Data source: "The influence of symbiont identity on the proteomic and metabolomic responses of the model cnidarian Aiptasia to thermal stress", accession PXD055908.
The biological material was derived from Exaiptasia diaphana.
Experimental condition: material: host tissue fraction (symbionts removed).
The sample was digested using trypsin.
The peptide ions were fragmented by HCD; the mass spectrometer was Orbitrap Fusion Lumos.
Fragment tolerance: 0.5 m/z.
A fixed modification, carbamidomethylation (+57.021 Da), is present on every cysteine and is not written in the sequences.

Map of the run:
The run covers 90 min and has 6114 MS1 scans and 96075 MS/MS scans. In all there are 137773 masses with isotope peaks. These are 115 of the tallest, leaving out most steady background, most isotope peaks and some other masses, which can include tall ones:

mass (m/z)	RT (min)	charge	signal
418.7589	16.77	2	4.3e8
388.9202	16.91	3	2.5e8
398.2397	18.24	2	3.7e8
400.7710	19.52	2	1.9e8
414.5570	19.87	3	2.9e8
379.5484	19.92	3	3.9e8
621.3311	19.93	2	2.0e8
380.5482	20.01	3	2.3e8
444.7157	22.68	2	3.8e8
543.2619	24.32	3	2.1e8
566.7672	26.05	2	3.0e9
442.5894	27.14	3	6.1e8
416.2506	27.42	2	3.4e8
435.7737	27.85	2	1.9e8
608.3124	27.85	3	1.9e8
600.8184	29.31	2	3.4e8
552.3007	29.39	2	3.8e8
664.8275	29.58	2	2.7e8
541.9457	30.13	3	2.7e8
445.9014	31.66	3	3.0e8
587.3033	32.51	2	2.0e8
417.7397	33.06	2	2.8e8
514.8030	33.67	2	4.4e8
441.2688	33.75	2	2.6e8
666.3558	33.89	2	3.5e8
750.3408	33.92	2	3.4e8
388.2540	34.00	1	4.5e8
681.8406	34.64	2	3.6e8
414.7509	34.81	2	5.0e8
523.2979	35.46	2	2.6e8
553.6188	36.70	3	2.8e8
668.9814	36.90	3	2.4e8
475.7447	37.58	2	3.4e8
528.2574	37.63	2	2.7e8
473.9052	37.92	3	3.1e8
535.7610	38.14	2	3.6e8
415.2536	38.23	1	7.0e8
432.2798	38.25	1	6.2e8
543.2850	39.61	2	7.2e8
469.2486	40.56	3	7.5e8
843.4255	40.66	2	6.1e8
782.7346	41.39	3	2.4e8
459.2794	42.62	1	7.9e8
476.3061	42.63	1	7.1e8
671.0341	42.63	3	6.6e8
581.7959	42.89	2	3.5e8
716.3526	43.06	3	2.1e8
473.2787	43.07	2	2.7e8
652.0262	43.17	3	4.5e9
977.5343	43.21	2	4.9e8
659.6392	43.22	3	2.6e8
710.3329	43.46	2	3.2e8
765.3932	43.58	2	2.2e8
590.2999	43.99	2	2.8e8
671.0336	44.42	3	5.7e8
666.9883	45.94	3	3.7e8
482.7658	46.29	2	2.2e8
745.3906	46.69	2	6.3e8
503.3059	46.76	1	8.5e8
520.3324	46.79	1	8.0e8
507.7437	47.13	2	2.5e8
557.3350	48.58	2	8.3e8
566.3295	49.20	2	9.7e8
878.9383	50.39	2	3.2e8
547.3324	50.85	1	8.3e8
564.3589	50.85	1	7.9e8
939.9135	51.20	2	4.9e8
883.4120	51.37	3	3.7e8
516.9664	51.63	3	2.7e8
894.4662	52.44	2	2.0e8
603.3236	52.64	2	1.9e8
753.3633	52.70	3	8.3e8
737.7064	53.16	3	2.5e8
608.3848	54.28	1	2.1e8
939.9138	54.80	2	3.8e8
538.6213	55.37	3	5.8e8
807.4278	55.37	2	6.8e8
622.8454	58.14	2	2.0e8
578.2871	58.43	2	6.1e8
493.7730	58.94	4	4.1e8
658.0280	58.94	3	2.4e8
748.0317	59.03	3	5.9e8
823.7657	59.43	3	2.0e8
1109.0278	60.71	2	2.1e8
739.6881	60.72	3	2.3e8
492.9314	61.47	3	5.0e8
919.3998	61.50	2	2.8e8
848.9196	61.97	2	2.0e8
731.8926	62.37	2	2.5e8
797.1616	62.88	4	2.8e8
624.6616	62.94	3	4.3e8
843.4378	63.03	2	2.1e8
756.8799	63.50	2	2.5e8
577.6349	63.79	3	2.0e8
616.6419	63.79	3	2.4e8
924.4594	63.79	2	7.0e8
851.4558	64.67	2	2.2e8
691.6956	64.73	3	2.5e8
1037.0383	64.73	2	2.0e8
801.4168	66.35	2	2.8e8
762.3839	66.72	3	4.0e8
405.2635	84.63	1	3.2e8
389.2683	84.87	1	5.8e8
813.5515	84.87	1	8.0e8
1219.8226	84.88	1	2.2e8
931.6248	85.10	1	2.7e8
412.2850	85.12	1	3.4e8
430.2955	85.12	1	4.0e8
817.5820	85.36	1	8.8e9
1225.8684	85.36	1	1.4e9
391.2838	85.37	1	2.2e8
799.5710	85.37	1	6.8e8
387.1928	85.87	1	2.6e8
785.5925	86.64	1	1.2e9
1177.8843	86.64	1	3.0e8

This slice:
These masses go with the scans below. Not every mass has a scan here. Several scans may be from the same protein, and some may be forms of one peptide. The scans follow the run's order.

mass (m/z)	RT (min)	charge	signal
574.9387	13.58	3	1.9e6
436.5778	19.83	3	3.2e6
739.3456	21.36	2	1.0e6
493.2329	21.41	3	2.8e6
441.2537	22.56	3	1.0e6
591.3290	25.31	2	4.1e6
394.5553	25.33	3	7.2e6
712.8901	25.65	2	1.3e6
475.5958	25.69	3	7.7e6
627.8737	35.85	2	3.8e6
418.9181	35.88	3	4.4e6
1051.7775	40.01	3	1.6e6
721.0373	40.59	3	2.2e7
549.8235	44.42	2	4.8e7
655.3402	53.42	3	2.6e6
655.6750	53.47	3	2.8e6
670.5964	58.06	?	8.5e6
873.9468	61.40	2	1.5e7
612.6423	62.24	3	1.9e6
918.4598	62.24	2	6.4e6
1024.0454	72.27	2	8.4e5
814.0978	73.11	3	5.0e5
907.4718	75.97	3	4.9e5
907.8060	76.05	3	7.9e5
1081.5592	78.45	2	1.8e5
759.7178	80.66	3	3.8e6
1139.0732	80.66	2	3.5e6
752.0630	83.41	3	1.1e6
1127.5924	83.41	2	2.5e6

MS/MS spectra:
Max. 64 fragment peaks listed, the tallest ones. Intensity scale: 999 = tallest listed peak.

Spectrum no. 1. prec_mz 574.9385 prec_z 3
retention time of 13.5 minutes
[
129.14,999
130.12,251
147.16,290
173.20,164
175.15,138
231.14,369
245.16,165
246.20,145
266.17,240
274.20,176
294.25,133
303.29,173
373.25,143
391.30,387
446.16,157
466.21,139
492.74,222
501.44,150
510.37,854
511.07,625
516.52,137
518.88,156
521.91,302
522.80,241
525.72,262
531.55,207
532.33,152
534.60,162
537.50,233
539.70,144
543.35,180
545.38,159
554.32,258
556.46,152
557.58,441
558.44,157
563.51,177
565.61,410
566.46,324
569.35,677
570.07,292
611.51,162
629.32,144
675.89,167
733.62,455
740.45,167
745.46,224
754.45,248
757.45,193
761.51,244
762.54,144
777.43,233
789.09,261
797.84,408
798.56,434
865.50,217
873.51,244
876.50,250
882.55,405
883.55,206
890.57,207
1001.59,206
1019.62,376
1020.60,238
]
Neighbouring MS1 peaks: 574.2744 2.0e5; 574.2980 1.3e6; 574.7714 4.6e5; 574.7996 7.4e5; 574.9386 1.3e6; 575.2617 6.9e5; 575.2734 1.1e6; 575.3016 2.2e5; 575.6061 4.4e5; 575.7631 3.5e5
Annotation: -
Proposed sequence: no reliable match

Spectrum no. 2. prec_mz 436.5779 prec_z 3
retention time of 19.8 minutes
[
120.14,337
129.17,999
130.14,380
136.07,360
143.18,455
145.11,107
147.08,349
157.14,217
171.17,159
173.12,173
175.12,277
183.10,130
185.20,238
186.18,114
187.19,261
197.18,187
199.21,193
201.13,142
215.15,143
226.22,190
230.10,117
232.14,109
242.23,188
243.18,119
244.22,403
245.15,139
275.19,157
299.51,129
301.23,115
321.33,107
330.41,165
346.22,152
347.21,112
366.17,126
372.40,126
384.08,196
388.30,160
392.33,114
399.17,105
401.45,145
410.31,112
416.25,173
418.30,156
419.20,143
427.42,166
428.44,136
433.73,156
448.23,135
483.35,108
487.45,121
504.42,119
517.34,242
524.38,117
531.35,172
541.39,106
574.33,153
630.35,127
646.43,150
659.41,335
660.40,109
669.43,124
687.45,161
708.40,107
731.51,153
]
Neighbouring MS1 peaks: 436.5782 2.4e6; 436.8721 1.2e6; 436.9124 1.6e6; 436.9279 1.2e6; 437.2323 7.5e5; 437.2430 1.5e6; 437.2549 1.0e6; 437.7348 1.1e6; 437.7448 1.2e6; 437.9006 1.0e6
Annotation: {"147.08": "y1+", "275.19": "y2+", "388.30": "y3+", "487.45": "y4+", "244.22": "y4++", "731.51": "y6+", "366.17": "y6++", "504.42": "y8++", "230.10": "b2+", "301.23": "b3+", "448.23": "b4+", "517.34": "b9++", "129.17": "y1-H2O+", "120.14": "F immonium"}
Proposed sequence: KTAFEDEVLKK
Assignment confidence: almost certain

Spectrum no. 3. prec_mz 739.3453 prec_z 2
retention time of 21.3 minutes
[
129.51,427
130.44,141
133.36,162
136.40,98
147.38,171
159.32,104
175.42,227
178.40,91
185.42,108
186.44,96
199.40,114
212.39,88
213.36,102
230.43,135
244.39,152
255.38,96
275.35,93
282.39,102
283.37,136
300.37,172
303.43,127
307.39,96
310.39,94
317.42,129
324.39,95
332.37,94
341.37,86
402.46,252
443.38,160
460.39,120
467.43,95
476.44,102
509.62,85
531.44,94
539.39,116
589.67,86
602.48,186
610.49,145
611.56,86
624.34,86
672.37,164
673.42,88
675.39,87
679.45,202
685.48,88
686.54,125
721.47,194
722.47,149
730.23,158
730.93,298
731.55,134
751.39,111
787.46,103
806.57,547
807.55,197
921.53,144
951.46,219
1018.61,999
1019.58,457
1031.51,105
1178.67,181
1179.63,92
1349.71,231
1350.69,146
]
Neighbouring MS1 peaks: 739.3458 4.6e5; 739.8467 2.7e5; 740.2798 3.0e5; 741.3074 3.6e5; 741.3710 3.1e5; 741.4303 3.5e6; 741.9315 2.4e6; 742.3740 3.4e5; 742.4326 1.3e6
Annotation: {"402.46": "y4+", "531.44": "y5+", "602.48": "y6+", "806.57": "y8+", "921.53": "y9+", "1018.61": "y10+", "1178.67": "y11+", "1349.71": "y13+", "675.39": "y13++", "300.37": "b3+", "460.39": "b4+", "672.37": "b6+", "731.55": "y7-H2O+", "283.37": "b3-NH3+", "443.38": "b4-NH3+", "539.39": "b5-H2O+", "673.42": "b6+ isotope", "807.55": "y8+ isotope", "1019.58": "y10+ isotope", "1179.63": "y11+ isotope", "1350.69": "y13+ isotope"}
Proposed sequence: KGNCPDGFAEGGIR
Assignment confidence: almost certain

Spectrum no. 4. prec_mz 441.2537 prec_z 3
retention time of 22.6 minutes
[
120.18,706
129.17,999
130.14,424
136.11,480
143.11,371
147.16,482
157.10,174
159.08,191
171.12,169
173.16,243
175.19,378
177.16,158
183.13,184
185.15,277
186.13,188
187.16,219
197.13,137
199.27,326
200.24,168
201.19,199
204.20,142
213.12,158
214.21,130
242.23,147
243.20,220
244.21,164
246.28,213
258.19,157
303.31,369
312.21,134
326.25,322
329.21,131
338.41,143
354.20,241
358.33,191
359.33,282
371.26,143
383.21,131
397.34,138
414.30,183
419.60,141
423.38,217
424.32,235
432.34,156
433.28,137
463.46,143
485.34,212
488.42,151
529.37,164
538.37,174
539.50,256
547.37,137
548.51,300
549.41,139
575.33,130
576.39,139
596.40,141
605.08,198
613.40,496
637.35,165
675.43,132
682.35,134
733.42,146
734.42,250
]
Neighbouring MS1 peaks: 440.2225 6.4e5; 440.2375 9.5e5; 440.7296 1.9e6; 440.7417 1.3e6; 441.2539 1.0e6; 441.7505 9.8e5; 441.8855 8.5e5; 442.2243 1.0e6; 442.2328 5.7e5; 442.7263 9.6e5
Annotation: {"175.19": "y1+", "303.31": "y2+", "547.37": "y4+", "675.43": "y5+", "338.41": "y5++", "463.46": "y7++", "548.51": "y9++", "605.08": "y10++", "397.34": "b4+", "199.27": "a2+", "136.11": "Y immonium"}
Proposed sequence: ILGLSYKEDKR
Assignment confidence: almost certain

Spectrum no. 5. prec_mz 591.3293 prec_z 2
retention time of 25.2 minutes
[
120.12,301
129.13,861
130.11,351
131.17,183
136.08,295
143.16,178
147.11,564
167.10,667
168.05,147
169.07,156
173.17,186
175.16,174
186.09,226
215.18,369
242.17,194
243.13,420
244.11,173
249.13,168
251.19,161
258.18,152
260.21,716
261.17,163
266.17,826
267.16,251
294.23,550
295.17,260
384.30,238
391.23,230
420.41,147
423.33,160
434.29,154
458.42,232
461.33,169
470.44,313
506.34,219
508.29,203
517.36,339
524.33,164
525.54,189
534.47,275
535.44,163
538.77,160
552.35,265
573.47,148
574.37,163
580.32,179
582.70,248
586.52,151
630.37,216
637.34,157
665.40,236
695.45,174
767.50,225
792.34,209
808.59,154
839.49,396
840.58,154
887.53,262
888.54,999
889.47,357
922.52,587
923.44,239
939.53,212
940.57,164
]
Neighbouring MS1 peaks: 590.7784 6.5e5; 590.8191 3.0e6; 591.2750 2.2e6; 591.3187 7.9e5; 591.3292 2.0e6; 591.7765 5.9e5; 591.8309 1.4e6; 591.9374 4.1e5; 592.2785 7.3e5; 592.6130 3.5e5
Annotation: {"147.11": "y1+", "260.21": "y2+", "517.36": "y5+", "630.37": "y6+", "767.50": "y7+", "384.30": "y7++", "939.53": "y9+", "470.44": "y9++", "243.13": "b2+", "552.35": "b5+", "665.40": "b6+", "922.52": "b9+", "129.13": "y1-H2O+", "242.17": "y2-H2O+", "215.18": "a2+", "524.33": "a5+", "923.44": "b9+ isotope", "940.57": "y9+ isotope"}
Proposed sequence: LEATHIAADIK
Assignment confidence: almost certain

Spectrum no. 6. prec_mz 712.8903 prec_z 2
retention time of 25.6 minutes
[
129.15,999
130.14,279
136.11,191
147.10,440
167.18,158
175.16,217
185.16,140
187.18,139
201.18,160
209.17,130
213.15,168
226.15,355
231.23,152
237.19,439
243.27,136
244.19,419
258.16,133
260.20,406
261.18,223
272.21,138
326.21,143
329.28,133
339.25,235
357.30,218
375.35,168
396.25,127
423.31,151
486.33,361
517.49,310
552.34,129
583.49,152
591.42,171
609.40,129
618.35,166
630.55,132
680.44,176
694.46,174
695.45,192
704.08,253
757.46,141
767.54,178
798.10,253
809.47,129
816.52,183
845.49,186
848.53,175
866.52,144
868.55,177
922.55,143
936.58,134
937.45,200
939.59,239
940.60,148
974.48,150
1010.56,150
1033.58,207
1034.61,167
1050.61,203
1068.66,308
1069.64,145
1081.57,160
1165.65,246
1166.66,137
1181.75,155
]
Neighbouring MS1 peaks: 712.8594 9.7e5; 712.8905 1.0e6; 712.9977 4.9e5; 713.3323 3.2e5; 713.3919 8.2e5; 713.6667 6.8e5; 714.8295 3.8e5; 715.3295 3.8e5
Relative to scan 5, this peptide measures about 243.12 Da heavier. Recurring here: that scan's y1+, y2+, y5+, y6+, y7+ and y9+. Moved by the same mass: that scan's b2+ to 486.33 (b4+ here), b9+ to 1165.65 (b11+ here).
Annotation: {"147.10": "y1+", "260.20": "y2+", "375.35": "y3+", "517.49": "y5+", "630.55": "y6+", "767.54": "y7+", "868.55": "y8+", "939.59": "y9+", "1068.66": "y10+", "1181.75": "y11+", "591.42": "y11++", "244.19": "b2+", "357.30": "b3+", "486.33": "b4+", "1050.61": "b10+", "1165.65": "b11+", "129.15": "y1-H2O+", "243.27": "y2-NH3+", "922.55": "y9-NH3+", "226.15": "b2-H2O+", "339.25": "b3-H2O+", "1033.58": "b10-NH3+", "329.28": "a3+", "704.08": "prec-H2O++", "940.60": "y9+ isotope", "1034.61": "b10-NH3+ isotope", "1069.64": "y10+ isotope", "1166.66": "b11+ isotope"}
Proposed sequence: DKLEATHIAADIK
Assignment confidence: almost certain

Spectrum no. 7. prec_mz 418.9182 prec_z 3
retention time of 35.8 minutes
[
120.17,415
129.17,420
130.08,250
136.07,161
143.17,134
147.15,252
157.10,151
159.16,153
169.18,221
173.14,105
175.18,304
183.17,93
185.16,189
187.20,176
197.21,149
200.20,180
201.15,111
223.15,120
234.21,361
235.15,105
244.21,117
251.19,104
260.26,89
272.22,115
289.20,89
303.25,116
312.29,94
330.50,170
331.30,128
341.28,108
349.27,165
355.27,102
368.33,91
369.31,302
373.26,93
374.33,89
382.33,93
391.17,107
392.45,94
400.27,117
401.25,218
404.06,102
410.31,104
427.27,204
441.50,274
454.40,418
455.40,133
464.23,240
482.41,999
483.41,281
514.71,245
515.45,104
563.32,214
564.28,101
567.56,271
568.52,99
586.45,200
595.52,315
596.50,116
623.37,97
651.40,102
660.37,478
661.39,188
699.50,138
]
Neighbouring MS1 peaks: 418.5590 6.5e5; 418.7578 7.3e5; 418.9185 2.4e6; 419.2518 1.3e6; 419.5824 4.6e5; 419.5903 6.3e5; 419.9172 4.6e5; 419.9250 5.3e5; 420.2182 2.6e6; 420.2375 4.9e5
Annotation: {"147.15": "y1+", "234.21": "y2+", "349.27": "y3+", "175.18": "y3++", "464.23": "y4+", "563.32": "y5+", "660.37": "y6+", "369.31": "b3+", "185.16": "b3++", "482.41": "b4+", "595.52": "b5+", "341.28": "a3+", "129.17": "a1+ or y1-H2O+", "483.41": "b4+ isotope", "564.28": "y5+ isotope", "596.50": "b5+ isotope", "661.39": "y6+ isotope"}
Proposed sequence: RIVLLPVDDSK
Assignment confidence: almost certain

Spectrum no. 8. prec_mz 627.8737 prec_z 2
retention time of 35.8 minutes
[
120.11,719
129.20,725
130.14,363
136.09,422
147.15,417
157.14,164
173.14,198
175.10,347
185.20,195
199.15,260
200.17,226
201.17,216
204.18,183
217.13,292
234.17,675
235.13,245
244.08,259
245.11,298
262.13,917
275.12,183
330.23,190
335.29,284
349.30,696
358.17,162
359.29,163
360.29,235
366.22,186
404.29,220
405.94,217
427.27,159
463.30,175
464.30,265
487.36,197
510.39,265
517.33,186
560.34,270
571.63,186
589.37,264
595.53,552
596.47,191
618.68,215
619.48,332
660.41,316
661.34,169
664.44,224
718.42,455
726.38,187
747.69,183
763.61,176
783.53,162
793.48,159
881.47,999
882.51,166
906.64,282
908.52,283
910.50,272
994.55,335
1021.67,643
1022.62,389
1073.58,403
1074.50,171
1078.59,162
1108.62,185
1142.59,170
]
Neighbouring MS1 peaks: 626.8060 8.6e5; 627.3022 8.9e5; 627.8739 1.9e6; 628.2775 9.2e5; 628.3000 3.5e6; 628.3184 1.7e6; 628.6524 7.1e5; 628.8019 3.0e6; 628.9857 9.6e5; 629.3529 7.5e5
The same neutral mass as scan 7, at another charge and at about the same time. The peaks in common include scan 7's b5+, y1+, y2+, y3+, y4+ and y6+.
Annotation: {"147.15": "y1+", "234.17": "y2+", "349.30": "y3+", "464.30": "y4+", "660.41": "y6+", "595.53": "b5+", "906.64": "b8+", "1021.67": "b9+", "1108.62": "b10+", "217.13": "y2-NH3+", "129.20": "a1+", "763.61": "a7+", "596.47": "b5+ isotope", "661.34": "y6+ isotope", "1022.62": "b9+ isotope"}
Proposed sequence: RIVLLPVDDSK
Assignment confidence: almost certain

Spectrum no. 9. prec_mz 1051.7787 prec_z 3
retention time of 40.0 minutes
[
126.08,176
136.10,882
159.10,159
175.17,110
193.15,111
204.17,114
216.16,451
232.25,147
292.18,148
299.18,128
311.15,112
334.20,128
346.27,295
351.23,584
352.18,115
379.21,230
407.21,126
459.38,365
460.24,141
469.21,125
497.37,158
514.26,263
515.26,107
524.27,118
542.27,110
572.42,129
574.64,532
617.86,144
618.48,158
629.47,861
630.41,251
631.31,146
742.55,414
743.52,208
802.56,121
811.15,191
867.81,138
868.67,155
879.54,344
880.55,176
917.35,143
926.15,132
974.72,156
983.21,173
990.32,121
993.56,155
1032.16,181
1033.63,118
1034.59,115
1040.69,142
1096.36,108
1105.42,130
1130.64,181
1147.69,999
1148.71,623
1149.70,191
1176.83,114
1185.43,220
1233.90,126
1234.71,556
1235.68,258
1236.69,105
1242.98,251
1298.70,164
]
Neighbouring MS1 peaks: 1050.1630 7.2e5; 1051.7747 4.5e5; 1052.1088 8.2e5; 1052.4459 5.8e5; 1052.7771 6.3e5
Annotation: {"175.17": "y1+", "232.25": "y2+", "346.27": "y3+", "459.38": "y4+", "572.42": "y5+", "629.47": "y6+", "742.55": "y7+", "879.54": "y8+", "993.56": "y9+", "497.37": "y9++", "1147.69": "y11+", "574.64": "y11++", "1234.71": "y12+", "811.15": "y16++", "983.21": "y19++", "1040.69": "y20++", "159.10": "b2+", "216.16": "b3+", "379.21": "b4+", "542.27": "b5+", "1033.63": "y10-NH3+", "1130.64": "y11-NH3+", "524.27": "b5-H2O+", "351.23": "a4+", "514.26": "a5+", "917.35": "a8+", "136.10": "Y immonium", "460.24": "y4+ isotope", "630.41": "y6+ isotope", "743.52": "y7+ isotope", "880.55": "y8+ isotope", "1148.71": "y11+ isotope", "1235.68": "y12+ isotope"}
Proposed sequence: TGGYYQDCEDDDNGNSQSPGNHLGIINGR
Assignment confidence: almost certain

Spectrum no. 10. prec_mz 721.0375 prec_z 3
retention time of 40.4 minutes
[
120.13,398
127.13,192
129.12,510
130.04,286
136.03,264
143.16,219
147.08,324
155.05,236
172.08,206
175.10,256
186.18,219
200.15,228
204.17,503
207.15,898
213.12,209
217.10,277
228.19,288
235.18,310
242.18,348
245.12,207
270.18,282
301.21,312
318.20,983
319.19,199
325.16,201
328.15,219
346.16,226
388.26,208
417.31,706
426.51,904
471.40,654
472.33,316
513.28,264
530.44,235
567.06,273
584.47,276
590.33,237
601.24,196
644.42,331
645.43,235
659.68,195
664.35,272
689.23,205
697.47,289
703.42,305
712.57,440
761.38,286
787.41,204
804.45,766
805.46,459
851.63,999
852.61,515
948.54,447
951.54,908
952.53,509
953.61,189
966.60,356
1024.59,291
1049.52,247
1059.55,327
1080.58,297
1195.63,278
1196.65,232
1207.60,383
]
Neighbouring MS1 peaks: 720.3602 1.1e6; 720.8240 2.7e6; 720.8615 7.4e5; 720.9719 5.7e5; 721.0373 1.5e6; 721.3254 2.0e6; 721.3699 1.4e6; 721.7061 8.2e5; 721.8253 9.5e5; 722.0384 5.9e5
Annotation: {"175.10": "y1+", "471.40": "y4+", "584.47": "y5+", "697.47": "y6+", "851.63": "y8+", "426.51": "y8++", "966.60": "y9+", "590.33": "y12++", "664.35": "y20+++", "172.08": "b2+", "1195.63": "b13+", "155.05": "b2-NH3+", "852.61": "y8+ isotope", "1196.65": "b13+ isotope"}
Proposed sequence: GNPDGQDIANGGVDPGLLPAKR
Assignment confidence: highly likely

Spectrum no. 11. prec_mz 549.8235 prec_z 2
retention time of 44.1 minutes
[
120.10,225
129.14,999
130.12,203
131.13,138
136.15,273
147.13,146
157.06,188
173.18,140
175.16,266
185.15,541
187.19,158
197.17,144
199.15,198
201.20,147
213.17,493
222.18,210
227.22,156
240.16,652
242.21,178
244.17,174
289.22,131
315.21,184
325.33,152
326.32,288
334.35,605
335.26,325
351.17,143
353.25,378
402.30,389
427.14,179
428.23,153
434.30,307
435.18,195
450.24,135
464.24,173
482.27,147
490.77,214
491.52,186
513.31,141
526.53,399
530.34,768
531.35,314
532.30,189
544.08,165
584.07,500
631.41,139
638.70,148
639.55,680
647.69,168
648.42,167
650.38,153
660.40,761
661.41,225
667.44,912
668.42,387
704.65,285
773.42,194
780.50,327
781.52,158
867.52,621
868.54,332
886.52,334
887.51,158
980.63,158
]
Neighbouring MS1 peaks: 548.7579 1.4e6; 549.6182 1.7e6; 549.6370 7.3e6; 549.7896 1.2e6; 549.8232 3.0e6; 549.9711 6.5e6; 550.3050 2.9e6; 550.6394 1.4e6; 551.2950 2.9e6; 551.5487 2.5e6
Compared with scan 7, this peptide measures about 156.10 Da lighter. Recurring here: scan 7's y1+, y4+ and y6+. Shifted by that mass: scan 7's b3+ to 213.17 (b2+ here), b4+ to 326.32 (b3+ here).
Annotation: {"147.13": "y1+", "464.24": "y4+", "660.40": "y6+", "773.42": "y7+", "886.52": "y8+", "213.17": "b2+", "326.32": "b3+", "129.14": "y1-H2O+", "185.15": "a2+", "661.41": "y6+ isotope", "887.51": "y8+ isotope"}
Proposed sequence: IVLLPVDDSK
Assignment confidence: highly likely

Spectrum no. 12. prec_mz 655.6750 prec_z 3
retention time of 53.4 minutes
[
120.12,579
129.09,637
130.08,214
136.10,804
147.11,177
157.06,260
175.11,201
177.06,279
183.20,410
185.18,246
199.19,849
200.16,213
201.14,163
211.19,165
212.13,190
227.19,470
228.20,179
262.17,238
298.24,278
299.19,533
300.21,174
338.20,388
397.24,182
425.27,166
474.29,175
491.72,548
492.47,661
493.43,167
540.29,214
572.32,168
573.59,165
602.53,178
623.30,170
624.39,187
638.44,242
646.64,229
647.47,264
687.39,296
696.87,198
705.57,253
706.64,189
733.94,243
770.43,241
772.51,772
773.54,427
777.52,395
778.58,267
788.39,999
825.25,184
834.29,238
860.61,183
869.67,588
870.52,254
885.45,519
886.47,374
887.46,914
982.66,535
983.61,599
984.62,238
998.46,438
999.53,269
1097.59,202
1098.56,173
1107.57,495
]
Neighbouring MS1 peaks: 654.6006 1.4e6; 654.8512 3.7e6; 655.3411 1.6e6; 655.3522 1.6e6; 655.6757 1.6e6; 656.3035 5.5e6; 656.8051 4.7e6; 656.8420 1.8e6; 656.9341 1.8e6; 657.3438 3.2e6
Annotation: {"147.11": "y1+", "623.30": "y4+", "770.43": "y5+", "885.45": "y6+", "998.46": "y7+", "1097.59": "y8+", "705.57": "y11++", "733.94": "y12++", "777.52": "y13++", "834.29": "y14++", "869.67": "y15++", "227.19": "b2+", "298.24": "b3+", "129.09": "y1-H2O+", "860.61": "y15-H2O++", "425.27": "b9-H2O++", "199.19": "a2+", "624.39": "a7+", "540.29": "b11++ or y8-H2O++", "120.12": "F immonium", "886.47": "y6+ isotope", "999.53": "y7+ isotope", "1098.56": "y8+ isotope"}
Proposed sequence: IIALSGPNTVIDFCCRK as its M+1 isotope
Assignment confidence: almost certain

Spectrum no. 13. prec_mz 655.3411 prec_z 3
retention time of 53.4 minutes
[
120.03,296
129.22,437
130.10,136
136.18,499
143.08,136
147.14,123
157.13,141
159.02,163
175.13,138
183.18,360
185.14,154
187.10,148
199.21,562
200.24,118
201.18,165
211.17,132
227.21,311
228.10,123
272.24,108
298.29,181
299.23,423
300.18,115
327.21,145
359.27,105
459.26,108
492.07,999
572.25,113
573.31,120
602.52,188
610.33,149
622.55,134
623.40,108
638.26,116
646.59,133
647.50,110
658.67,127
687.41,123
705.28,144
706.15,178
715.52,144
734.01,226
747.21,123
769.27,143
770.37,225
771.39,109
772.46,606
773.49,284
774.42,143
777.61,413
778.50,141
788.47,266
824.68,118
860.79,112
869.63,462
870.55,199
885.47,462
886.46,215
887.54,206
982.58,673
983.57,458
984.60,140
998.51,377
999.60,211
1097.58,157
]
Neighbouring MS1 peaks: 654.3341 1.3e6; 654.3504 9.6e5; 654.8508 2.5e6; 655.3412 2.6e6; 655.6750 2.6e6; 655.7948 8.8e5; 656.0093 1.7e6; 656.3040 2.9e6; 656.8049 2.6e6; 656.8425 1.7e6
Annotation: {"147.14": "y1+", "770.37": "y5+", "885.47": "y6+", "998.51": "y7+", "1097.58": "y8+", "705.28": "y11++", "734.01": "y12++", "777.61": "y13++", "869.63": "y15++", "227.21": "b2+", "298.29": "b3+", "129.22": "y1-H2O+", "199.21": "a2+", "120.03": "F immonium", "771.39": "y5+ isotope", "886.46": "y6+ isotope", "999.60": "y7+ isotope"}
Proposed sequence: IIALSGPNTVIDFCCRK
Assignment confidence: almost certain

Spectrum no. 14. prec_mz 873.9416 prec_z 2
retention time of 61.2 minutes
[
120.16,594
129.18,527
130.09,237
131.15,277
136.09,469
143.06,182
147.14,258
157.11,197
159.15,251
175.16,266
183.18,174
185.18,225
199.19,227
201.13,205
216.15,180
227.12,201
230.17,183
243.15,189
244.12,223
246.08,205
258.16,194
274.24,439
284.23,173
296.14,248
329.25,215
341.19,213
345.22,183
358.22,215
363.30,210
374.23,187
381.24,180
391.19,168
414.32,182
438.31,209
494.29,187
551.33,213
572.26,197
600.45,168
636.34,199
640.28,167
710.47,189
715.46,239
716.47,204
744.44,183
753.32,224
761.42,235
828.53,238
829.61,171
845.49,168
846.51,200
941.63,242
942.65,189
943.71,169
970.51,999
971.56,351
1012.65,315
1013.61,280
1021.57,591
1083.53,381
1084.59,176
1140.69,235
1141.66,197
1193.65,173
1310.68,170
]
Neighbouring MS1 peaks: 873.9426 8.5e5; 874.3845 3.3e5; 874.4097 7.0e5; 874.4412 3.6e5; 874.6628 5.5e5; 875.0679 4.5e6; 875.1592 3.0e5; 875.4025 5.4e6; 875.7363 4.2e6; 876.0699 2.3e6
Annotation: {"147.14": "y1+", "744.44": "y6+", "970.51": "y8+", "1083.53": "y9+", "1310.68": "y12+", "274.24": "b2+", "551.33": "b5+", "129.18": "y1-H2O+", "201.13": "y2-NH3+", "640.28": "y5-NH3+", "246.08": "a2+", "636.34": "a6+", "494.29": "y4+ or b4+", "136.09": "Y immonium", "971.56": "y8+ isotope", "1084.59": "y9+ isotope"}
Proposed sequence: ICYGGIIPESYYLAK
Assignment confidence: almost certain

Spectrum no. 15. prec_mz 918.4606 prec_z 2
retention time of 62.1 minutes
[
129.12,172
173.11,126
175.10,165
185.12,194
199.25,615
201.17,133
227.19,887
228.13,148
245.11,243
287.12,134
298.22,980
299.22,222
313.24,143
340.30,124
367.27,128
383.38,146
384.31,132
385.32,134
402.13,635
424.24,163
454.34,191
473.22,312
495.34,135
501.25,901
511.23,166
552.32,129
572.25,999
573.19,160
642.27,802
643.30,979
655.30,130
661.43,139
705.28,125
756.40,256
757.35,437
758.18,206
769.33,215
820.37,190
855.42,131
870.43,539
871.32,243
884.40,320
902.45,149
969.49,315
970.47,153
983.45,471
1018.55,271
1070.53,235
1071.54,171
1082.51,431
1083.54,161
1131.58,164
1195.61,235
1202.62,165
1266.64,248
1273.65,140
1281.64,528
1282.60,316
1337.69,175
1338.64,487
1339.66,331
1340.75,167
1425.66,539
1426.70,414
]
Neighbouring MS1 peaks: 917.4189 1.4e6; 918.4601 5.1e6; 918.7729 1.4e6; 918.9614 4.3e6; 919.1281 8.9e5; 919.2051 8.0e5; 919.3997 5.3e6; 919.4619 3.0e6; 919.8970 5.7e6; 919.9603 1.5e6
Against scan 13, this peptide measures about 128.09 Da lighter. Shared peaks include that scan's b2+ and b3+. Moved by the same mass: scan 13's y5+ to 642.27 (y4+ here), y6+ to 757.35 (y5+ here), y7+ to 870.43 (y6+ here), y8+ to 969.49 (y7+ here).
Annotation: {"175.10": "y1+", "495.34": "y3+", "642.27": "y4+", "757.35": "y5+", "870.43": "y6+", "969.49": "y7+", "1070.53": "y8+", "1281.64": "y10+", "1338.64": "y11+", "1425.66": "y12+", "227.19": "b2+", "298.22": "b3+", "199.25": "a2+", "383.38": "a4+", "758.18": "y5+ isotope", "871.32": "y6+ isotope", "970.47": "y7+ isotope", "1071.54": "y8+ isotope", "1282.60": "y10+ isotope", "1339.66": "y11+ isotope", "1426.70": "y12+ isotope"}
Proposed sequence: IIALSGPNTVIDFCCR
Assignment confidence: almost certain

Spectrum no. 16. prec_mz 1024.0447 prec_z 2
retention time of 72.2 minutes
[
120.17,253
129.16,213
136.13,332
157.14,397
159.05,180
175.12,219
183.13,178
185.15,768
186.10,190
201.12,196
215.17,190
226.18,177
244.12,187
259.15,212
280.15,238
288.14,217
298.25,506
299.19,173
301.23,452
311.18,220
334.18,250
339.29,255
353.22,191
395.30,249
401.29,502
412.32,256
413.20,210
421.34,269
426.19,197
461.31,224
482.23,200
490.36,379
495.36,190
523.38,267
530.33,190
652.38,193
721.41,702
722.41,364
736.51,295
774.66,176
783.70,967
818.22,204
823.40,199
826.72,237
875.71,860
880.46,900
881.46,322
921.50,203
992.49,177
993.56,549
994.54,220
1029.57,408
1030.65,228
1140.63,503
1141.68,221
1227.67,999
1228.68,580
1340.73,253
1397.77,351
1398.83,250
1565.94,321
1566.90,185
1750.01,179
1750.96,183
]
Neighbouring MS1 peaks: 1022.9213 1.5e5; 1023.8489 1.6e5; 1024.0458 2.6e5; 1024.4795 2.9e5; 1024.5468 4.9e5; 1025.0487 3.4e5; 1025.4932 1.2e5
Annotation: {"175.12": "y1+", "288.14": "y2+", "401.29": "y3+", "736.51": "y6+", "823.40": "y7+", "880.46": "y8+", "993.56": "y9+", "1140.63": "y10+", "1227.67": "y11+", "1340.73": "y12+", "1397.77": "y13+", "1565.94": "y15+", "783.70": "y15++", "1750.01": "y17+", "875.71": "y17++", "185.15": "b2+", "298.25": "b3+", "395.30": "b4+", "482.23": "b5+", "774.66": "y15-H2O++", "280.15": "b3-H2O+", "157.14": "a2+", "120.17": "F immonium", "136.13": "Y immonium", "881.46": "y8+ isotope", "994.54": "y9+ isotope", "1141.68": "y10+ isotope", "1228.68": "y11+ isotope", "1398.83": "y13+ isotope", "1566.90": "y15+ isotope", "1750.96": "y17+ isotope"}
Proposed sequence: SPLPSPAGLSFIGSGYDLIR
Assignment confidence: almost certain

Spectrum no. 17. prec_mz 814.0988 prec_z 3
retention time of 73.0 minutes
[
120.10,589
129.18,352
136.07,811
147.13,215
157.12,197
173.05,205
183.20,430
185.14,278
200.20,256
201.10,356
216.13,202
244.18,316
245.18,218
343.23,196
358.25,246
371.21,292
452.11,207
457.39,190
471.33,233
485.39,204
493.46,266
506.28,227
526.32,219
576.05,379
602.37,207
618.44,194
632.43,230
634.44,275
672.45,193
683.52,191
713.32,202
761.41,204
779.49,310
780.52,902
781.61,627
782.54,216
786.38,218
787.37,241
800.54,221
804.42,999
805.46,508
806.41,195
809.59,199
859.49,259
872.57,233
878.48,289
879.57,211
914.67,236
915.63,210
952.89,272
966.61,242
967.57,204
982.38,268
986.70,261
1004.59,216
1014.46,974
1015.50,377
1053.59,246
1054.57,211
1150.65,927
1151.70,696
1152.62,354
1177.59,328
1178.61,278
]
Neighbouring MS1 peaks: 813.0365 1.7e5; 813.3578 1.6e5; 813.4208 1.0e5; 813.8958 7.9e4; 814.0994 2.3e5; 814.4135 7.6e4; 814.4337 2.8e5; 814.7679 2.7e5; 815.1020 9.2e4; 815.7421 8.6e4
Annotation: {"147.13": "y1+", "683.52": "y5+", "780.52": "y6+", "966.61": "y8+", "1053.59": "y9+", "1150.65": "y10+", "576.05": "y10++", "632.43": "y11++", "244.18": "b2+", "506.28": "b4+", "804.42": "b7+", "1014.46": "b9+", "1177.59": "b10+", "952.89": "b17++", "129.18": "y1-H2O+", "786.38": "b7-H2O+", "787.37": "b7-NH3+", "216.13": "a2+", "120.10": "F immonium", "136.07": "Y immonium", "805.46": "b7+ isotope", "1015.50": "b9+ isotope", "1151.70": "y10+ isotope", "1178.61": "b10+ isotope"}
Proposed sequence: KDDFPSNPIYLPSSVPFLLYK
Assignment confidence: almost certain

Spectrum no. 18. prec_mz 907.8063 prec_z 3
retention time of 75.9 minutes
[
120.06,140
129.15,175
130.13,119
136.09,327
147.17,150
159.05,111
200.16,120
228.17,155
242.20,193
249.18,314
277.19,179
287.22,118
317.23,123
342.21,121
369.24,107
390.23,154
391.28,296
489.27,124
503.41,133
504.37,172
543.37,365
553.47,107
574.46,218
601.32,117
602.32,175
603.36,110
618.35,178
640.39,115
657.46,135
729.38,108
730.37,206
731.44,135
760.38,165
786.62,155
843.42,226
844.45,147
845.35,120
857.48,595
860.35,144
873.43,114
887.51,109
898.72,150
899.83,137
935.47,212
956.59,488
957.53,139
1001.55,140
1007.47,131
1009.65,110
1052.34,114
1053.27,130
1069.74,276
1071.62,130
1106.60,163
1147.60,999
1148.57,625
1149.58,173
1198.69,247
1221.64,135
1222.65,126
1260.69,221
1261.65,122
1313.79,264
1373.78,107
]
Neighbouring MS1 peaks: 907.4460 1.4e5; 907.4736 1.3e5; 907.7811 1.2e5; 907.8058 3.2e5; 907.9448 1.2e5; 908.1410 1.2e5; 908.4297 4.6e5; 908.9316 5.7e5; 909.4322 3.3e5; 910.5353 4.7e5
Annotation: {"147.17": "y1+", "503.41": "y4+", "935.47": "y8+", "1147.60": "y10+", "574.46": "y10++", "1260.69": "y11+", "1373.78": "y12+", "857.48": "y15++", "1052.34": "y18++", "277.19": "b2+", "391.28": "b3+", "504.37": "b4+", "618.35": "b5+", "1007.47": "b8+", "1106.60": "b9+", "129.15": "y1-H2O+", "601.32": "b5-NH3+", "249.18": "a2+", "136.09": "Y immonium", "1148.57": "y10+ isotope", "1261.65": "y11+ isotope"}
Proposed sequence: YLNLNPYEVLQLLPDSSEEDLKK as its M+1 isotope
Assignment confidence: almost certain

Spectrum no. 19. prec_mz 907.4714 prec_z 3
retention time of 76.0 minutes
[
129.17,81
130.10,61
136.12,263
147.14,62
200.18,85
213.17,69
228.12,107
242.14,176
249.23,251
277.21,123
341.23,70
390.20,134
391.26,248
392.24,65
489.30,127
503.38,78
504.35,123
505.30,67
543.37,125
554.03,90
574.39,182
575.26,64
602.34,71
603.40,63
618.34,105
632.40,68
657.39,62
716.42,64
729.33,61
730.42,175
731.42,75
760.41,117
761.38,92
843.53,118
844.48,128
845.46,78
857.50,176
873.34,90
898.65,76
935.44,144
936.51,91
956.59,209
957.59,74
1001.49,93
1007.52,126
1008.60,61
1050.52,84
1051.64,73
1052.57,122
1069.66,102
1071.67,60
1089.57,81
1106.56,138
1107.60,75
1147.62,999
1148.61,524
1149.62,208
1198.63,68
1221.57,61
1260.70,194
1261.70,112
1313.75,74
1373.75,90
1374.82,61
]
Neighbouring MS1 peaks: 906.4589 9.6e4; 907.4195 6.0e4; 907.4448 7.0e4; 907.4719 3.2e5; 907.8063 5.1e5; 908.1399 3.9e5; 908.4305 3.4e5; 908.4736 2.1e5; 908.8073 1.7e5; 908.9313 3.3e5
Annotation: {"147.14": "y1+", "503.38": "y4+", "632.40": "y5+", "935.44": "y8+", "1050.52": "y9+", "1147.62": "y10+", "574.39": "y10++", "1260.70": "y11+", "1373.75": "y12+", "857.50": "y15++", "277.21": "b2+", "391.26": "b3+", "504.35": "b4+", "618.34": "b5+", "1007.52": "b8+", "1106.56": "b9+", "554.03": "b9++", "129.17": "y1-H2O+", "1089.57": "b9-NH3+", "249.23": "a2+", "136.12": "Y immonium", "392.24": "b3+ isotope", "936.51": "y8+ isotope", "1008.60": "b8+ isotope", "1107.60": "b9+ isotope", "1148.61": "y10+ isotope", "1261.70": "y11+ isotope", "1374.82": "y12+ isotope"}
Proposed sequence: YLNLNPYEVLQLLPDSSEEDLKK
Assignment confidence: almost certain

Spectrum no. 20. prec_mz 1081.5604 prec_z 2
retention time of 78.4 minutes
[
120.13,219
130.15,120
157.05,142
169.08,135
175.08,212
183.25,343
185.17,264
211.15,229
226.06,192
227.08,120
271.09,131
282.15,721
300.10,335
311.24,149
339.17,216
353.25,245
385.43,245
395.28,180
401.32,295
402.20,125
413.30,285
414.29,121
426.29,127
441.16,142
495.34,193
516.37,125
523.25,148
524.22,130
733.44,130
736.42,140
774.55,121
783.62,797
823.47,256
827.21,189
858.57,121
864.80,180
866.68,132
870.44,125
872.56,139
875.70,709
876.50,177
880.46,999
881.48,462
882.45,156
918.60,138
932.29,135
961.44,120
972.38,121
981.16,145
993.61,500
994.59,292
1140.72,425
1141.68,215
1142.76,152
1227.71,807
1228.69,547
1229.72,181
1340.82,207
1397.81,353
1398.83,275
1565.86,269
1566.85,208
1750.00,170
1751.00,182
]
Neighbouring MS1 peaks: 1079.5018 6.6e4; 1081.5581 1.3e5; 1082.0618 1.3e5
Relative to scan 16, this peptide measures about 115.03 Da heavier. Recurring here: that scan's y10+, y11+, y12+, y13+, y15+, y15++, y17+ and y17++. Moved by the same mass: that scan's b2+ to 300.10 (b3+ here), b3+ to 413.30 (b4+ here).
Annotation: {"401.32": "y3+", "516.37": "y4+", "736.42": "y6+", "823.47": "y7+", "880.46": "y8+", "993.61": "y9+", "1140.72": "y10+", "1227.71": "y11+", "1340.82": "y12+", "1397.81": "y13+", "1565.86": "y15+", "783.62": "y15++", "827.21": "y16++", "1750.00": "y17+", "875.70": "y17++", "932.29": "y18++", "300.10": "b3+", "413.30": "b4+", "774.55": "y15-H2O++", "866.68": "y17-H2O++", "185.17": "b2-H2O+", "282.15": "b3-H2O+", "395.28": "b4-H2O+", "175.08": "a2+ or y1+", "120.13": "F immonium", "881.48": "y8+ isotope", "994.59": "y9+ isotope", "1141.68": "y10+ isotope", "1228.69": "y11+ isotope", "1398.83": "y13+ isotope", "1566.85": "y15+ isotope", "1751.00": "y17+ isotope"}
Proposed sequence: DSPLPSPAGLSFIGSGYDLIR
Assignment confidence: almost certain

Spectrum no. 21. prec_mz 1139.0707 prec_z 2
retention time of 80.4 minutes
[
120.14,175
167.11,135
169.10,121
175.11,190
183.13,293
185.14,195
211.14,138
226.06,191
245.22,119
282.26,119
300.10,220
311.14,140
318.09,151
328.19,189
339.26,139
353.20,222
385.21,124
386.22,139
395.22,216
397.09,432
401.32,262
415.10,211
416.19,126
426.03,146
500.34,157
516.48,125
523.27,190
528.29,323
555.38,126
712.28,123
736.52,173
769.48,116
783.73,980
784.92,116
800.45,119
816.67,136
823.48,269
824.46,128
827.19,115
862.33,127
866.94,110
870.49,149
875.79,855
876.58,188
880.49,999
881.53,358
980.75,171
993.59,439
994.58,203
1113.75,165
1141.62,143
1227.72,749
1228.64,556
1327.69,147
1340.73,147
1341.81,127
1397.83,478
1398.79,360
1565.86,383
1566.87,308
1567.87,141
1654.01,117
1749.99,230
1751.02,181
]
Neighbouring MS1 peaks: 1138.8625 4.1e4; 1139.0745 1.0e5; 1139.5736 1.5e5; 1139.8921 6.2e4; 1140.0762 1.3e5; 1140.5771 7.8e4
Relative to scan 20, the neutral mass is about 115.02 Da heavier. The peaks in common include that scan's y11+, y12+, y13+, y15+, y15++, y16++, y17+ and y17++. Shifted by that mass: that scan's b3+ to 415.10 (b4+ here), b4+ to 528.29 (b5+ here).
Annotation: {"175.11": "y1+", "401.32": "y3+", "516.48": "y4+", "736.52": "y6+", "823.48": "y7+", "993.59": "y9+", "1227.72": "y11+", "1340.73": "y12+", "1397.83": "y13+", "1565.86": "y15+", "783.73": "y15++", "827.19": "y16++", "1749.99": "y17+", "875.79": "y17++", "980.75": "y19++", "318.09": "b3+", "415.10": "b4+", "528.29": "b5+", "712.28": "b7+", "300.10": "b3-H2O+", "397.09": "b4-H2O+", "500.34": "a5+", "880.49": "y8+ or b9+", "120.14": "F immonium", "824.46": "y7+ isotope", "994.58": "y9+ isotope", "1228.64": "y11+ isotope", "1341.81": "y12+ isotope", "1398.79": "y13+ isotope", "1566.87": "y15+ isotope", "1751.02": "y17+ isotope"}
Proposed sequence: DDSPLPSPAGLSFIGSGYDLIR
Assignment confidence: almost certain

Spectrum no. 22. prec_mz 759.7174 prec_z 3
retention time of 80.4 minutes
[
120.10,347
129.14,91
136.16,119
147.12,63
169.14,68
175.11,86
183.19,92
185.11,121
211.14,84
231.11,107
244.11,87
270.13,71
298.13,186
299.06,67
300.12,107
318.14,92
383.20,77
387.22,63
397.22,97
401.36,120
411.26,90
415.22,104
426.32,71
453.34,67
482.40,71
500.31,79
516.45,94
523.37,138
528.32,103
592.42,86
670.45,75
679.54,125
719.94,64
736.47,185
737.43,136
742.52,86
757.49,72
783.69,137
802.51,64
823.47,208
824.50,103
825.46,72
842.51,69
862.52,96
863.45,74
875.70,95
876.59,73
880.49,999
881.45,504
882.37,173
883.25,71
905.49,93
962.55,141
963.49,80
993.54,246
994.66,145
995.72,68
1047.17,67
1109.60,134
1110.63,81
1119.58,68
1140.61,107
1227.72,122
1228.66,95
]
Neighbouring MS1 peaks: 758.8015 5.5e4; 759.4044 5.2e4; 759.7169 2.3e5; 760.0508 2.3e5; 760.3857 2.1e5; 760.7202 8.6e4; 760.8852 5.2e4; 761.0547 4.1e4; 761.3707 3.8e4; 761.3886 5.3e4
Same neutral mass as scan 21, at another charge and at about the same time. The peaks in common include scan 21's y3+, y4+, y6+, y7+, y9+, y11+, y15++ and y17++.
Annotation: {"175.11": "y1+", "401.36": "y3+", "516.45": "y4+", "679.54": "y5+", "736.47": "y6+", "823.47": "y7+", "993.54": "y9+", "1140.61": "y10+", "1227.72": "y11+", "783.69": "y15++", "875.70": "y17++", "231.11": "b2+", "318.14": "b3+", "415.22": "b4+", "528.32": "b5+", "300.12": "b3-H2O+", "397.22": "b4-H2O+", "1119.58": "b12-H2O+", "387.22": "a4+", "500.31": "a5+", "862.52": "y8-H2O+ or b9-H2O+", "880.49": "y8+ or b9+", "120.10": "F immonium", "136.16": "Y immonium", "824.50": "y7+ isotope", "994.66": "y9+ isotope", "1228.66": "y11+ isotope"}
Proposed sequence: DDSPLPSPAGLSFIGSGYDLIR
Assignment confidence: almost certain

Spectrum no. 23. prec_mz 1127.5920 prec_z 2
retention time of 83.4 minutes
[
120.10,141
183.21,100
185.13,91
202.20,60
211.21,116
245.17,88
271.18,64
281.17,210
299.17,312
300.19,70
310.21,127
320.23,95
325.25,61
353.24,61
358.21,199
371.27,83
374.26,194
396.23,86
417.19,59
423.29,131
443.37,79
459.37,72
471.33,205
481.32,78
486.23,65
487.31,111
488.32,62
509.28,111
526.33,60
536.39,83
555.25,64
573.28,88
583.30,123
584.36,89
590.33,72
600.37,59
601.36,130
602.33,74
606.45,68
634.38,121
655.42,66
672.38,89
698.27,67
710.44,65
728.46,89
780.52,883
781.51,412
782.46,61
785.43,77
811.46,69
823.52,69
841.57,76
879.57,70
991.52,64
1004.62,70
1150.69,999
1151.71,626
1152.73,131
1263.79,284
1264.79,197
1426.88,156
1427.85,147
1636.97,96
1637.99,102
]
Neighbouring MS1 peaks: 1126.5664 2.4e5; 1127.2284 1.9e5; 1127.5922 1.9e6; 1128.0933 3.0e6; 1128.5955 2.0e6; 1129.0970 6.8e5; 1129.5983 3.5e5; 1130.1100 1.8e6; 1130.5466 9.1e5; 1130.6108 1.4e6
Annotation: {"310.21": "y2+", "423.29": "y3+", "536.39": "y4+", "780.52": "y6+", "879.57": "y7+", "1150.69": "y10+", "1263.79": "y11+", "1426.88": "y12+", "1636.97": "y14+", "320.23": "b3+", "417.19": "b4+", "991.52": "b9+", "486.23": "b5-H2O+", "600.37": "b6-H2O+", "601.36": "b6-NH3+", "698.27": "b7-NH3+", "811.46": "b8-NH3+", "590.33": "a6+", "120.10": "F immonium", "781.51": "y6+ isotope", "1151.71": "y10+ isotope", "1264.79": "y11+ isotope", "1427.85": "y12+ isotope", "1637.99": "y14+ isotope"}
Proposed sequence: DGFPSNPIYLPSSVPFLLYK
Assignment confidence: almost certain

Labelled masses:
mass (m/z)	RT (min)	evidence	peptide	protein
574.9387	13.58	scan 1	unlabelled	-
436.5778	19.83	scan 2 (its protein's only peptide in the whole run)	KTAFEDEVLKK	NIPSNAP domain-containing protein (A0A913XU82) (rests on one peptide)
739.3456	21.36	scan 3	KGNCPDGFAEGGIR	MACPF domain-containing protein (A0A913YTE4)
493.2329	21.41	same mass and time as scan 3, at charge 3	KGNCPDGFAEGGIR	MACPF domain-containing protein (A0A913YTE4)
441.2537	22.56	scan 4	ILGLSYKEDKR	a variant or close relative of MACPF domain-containing protein (A0A913YTE4)
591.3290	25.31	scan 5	LEATHIAADIK	UspA domain-containing protein (A0A913XP47)
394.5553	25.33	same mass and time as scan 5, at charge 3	LEATHIAADIK	UspA domain-containing protein (A0A913XP47)
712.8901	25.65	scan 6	DKLEATHIAADIK	UspA domain-containing protein (A0A913XP47)
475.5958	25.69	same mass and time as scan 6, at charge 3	DKLEATHIAADIK	UspA domain-containing protein (A0A913XP47)
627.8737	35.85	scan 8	RIVLLPVDDSK	UspA domain-containing protein (A0A913XP47)
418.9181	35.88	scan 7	RIVLLPVDDSK	UspA domain-containing protein (A0A913XP47)
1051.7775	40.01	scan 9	TGGYYQDCEDDDNGNSQSPGNHLGIINGR	MACPF domain-containing protein (A0A913YTE4)
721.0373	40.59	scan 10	GNPDGQDIANGGVDPGLLPAKR	MACPF domain-containing protein (A0A913YTE4)
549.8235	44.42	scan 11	IVLLPVDDSK	UspA domain-containing protein (A0A913XP47)
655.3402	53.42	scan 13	IIALSGPNTVIDFCCRK	MACPF domain-containing protein (A0A913YTE4)
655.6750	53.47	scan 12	IIALSGPNTVIDFCCRK as its M+1 isotope	MACPF domain-containing protein (A0A913YTE4)
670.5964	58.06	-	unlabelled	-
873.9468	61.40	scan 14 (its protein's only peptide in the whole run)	ICYGGIIPESYYLAK	SEC14-like protein 2 (A0A913Y616) (rests on one peptide)
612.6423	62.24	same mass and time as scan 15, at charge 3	IIALSGPNTVIDFCCR	MACPF domain-containing protein (A0A913YTE4)
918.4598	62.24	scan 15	IIALSGPNTVIDFCCR	MACPF domain-containing protein (A0A913YTE4)
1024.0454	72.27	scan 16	SPLPSPAGLSFIGSGYDLIR	MACPF domain-containing protein (A0A913YTE4)
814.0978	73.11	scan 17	KDDFPSNPIYLPSSVPFLLYK	a variant or close relative of MACPF domain-containing protein (A0A913YTE4)
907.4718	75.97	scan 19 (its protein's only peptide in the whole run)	YLNLNPYEVLQLLPDSSEEDLKK	J domain-containing protein (A0A913YET6) (rests on one peptide)
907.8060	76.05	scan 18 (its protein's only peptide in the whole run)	YLNLNPYEVLQLLPDSSEEDLKK as its M+1 isotope	J domain-containing protein (A0A913YET6) (rests on one peptide)
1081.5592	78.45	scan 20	DSPLPSPAGLSFIGSGYDLIR	MACPF domain-containing protein (A0A913YTE4)
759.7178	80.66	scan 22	DDSPLPSPAGLSFIGSGYDLIR	MACPF domain-containing protein (A0A913YTE4)
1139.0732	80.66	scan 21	DDSPLPSPAGLSFIGSGYDLIR	MACPF domain-containing protein (A0A913YTE4)
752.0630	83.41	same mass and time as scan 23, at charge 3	DGFPSNPIYLPSSVPFLLYK	MACPF domain-containing protein (A0A913YTE4)
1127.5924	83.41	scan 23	DGFPSNPIYLPSSVPFLLYK	MACPF domain-containing protein (A0A913YTE4)

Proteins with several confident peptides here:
- Scans 3, 4, 9, 10, 12, 13, 15, 16, 17, 20, 21, 22 and 23: 11 peptides of MACPF domain-containing protein (A0A913YTE4) or of its close relatives.
- Scans 5, 6, 7, 8 and 11: 4 peptides of UspA domain-containing protein (A0A913XP47). These scans cover residues 8-18 and 80-92 of its 150 residues.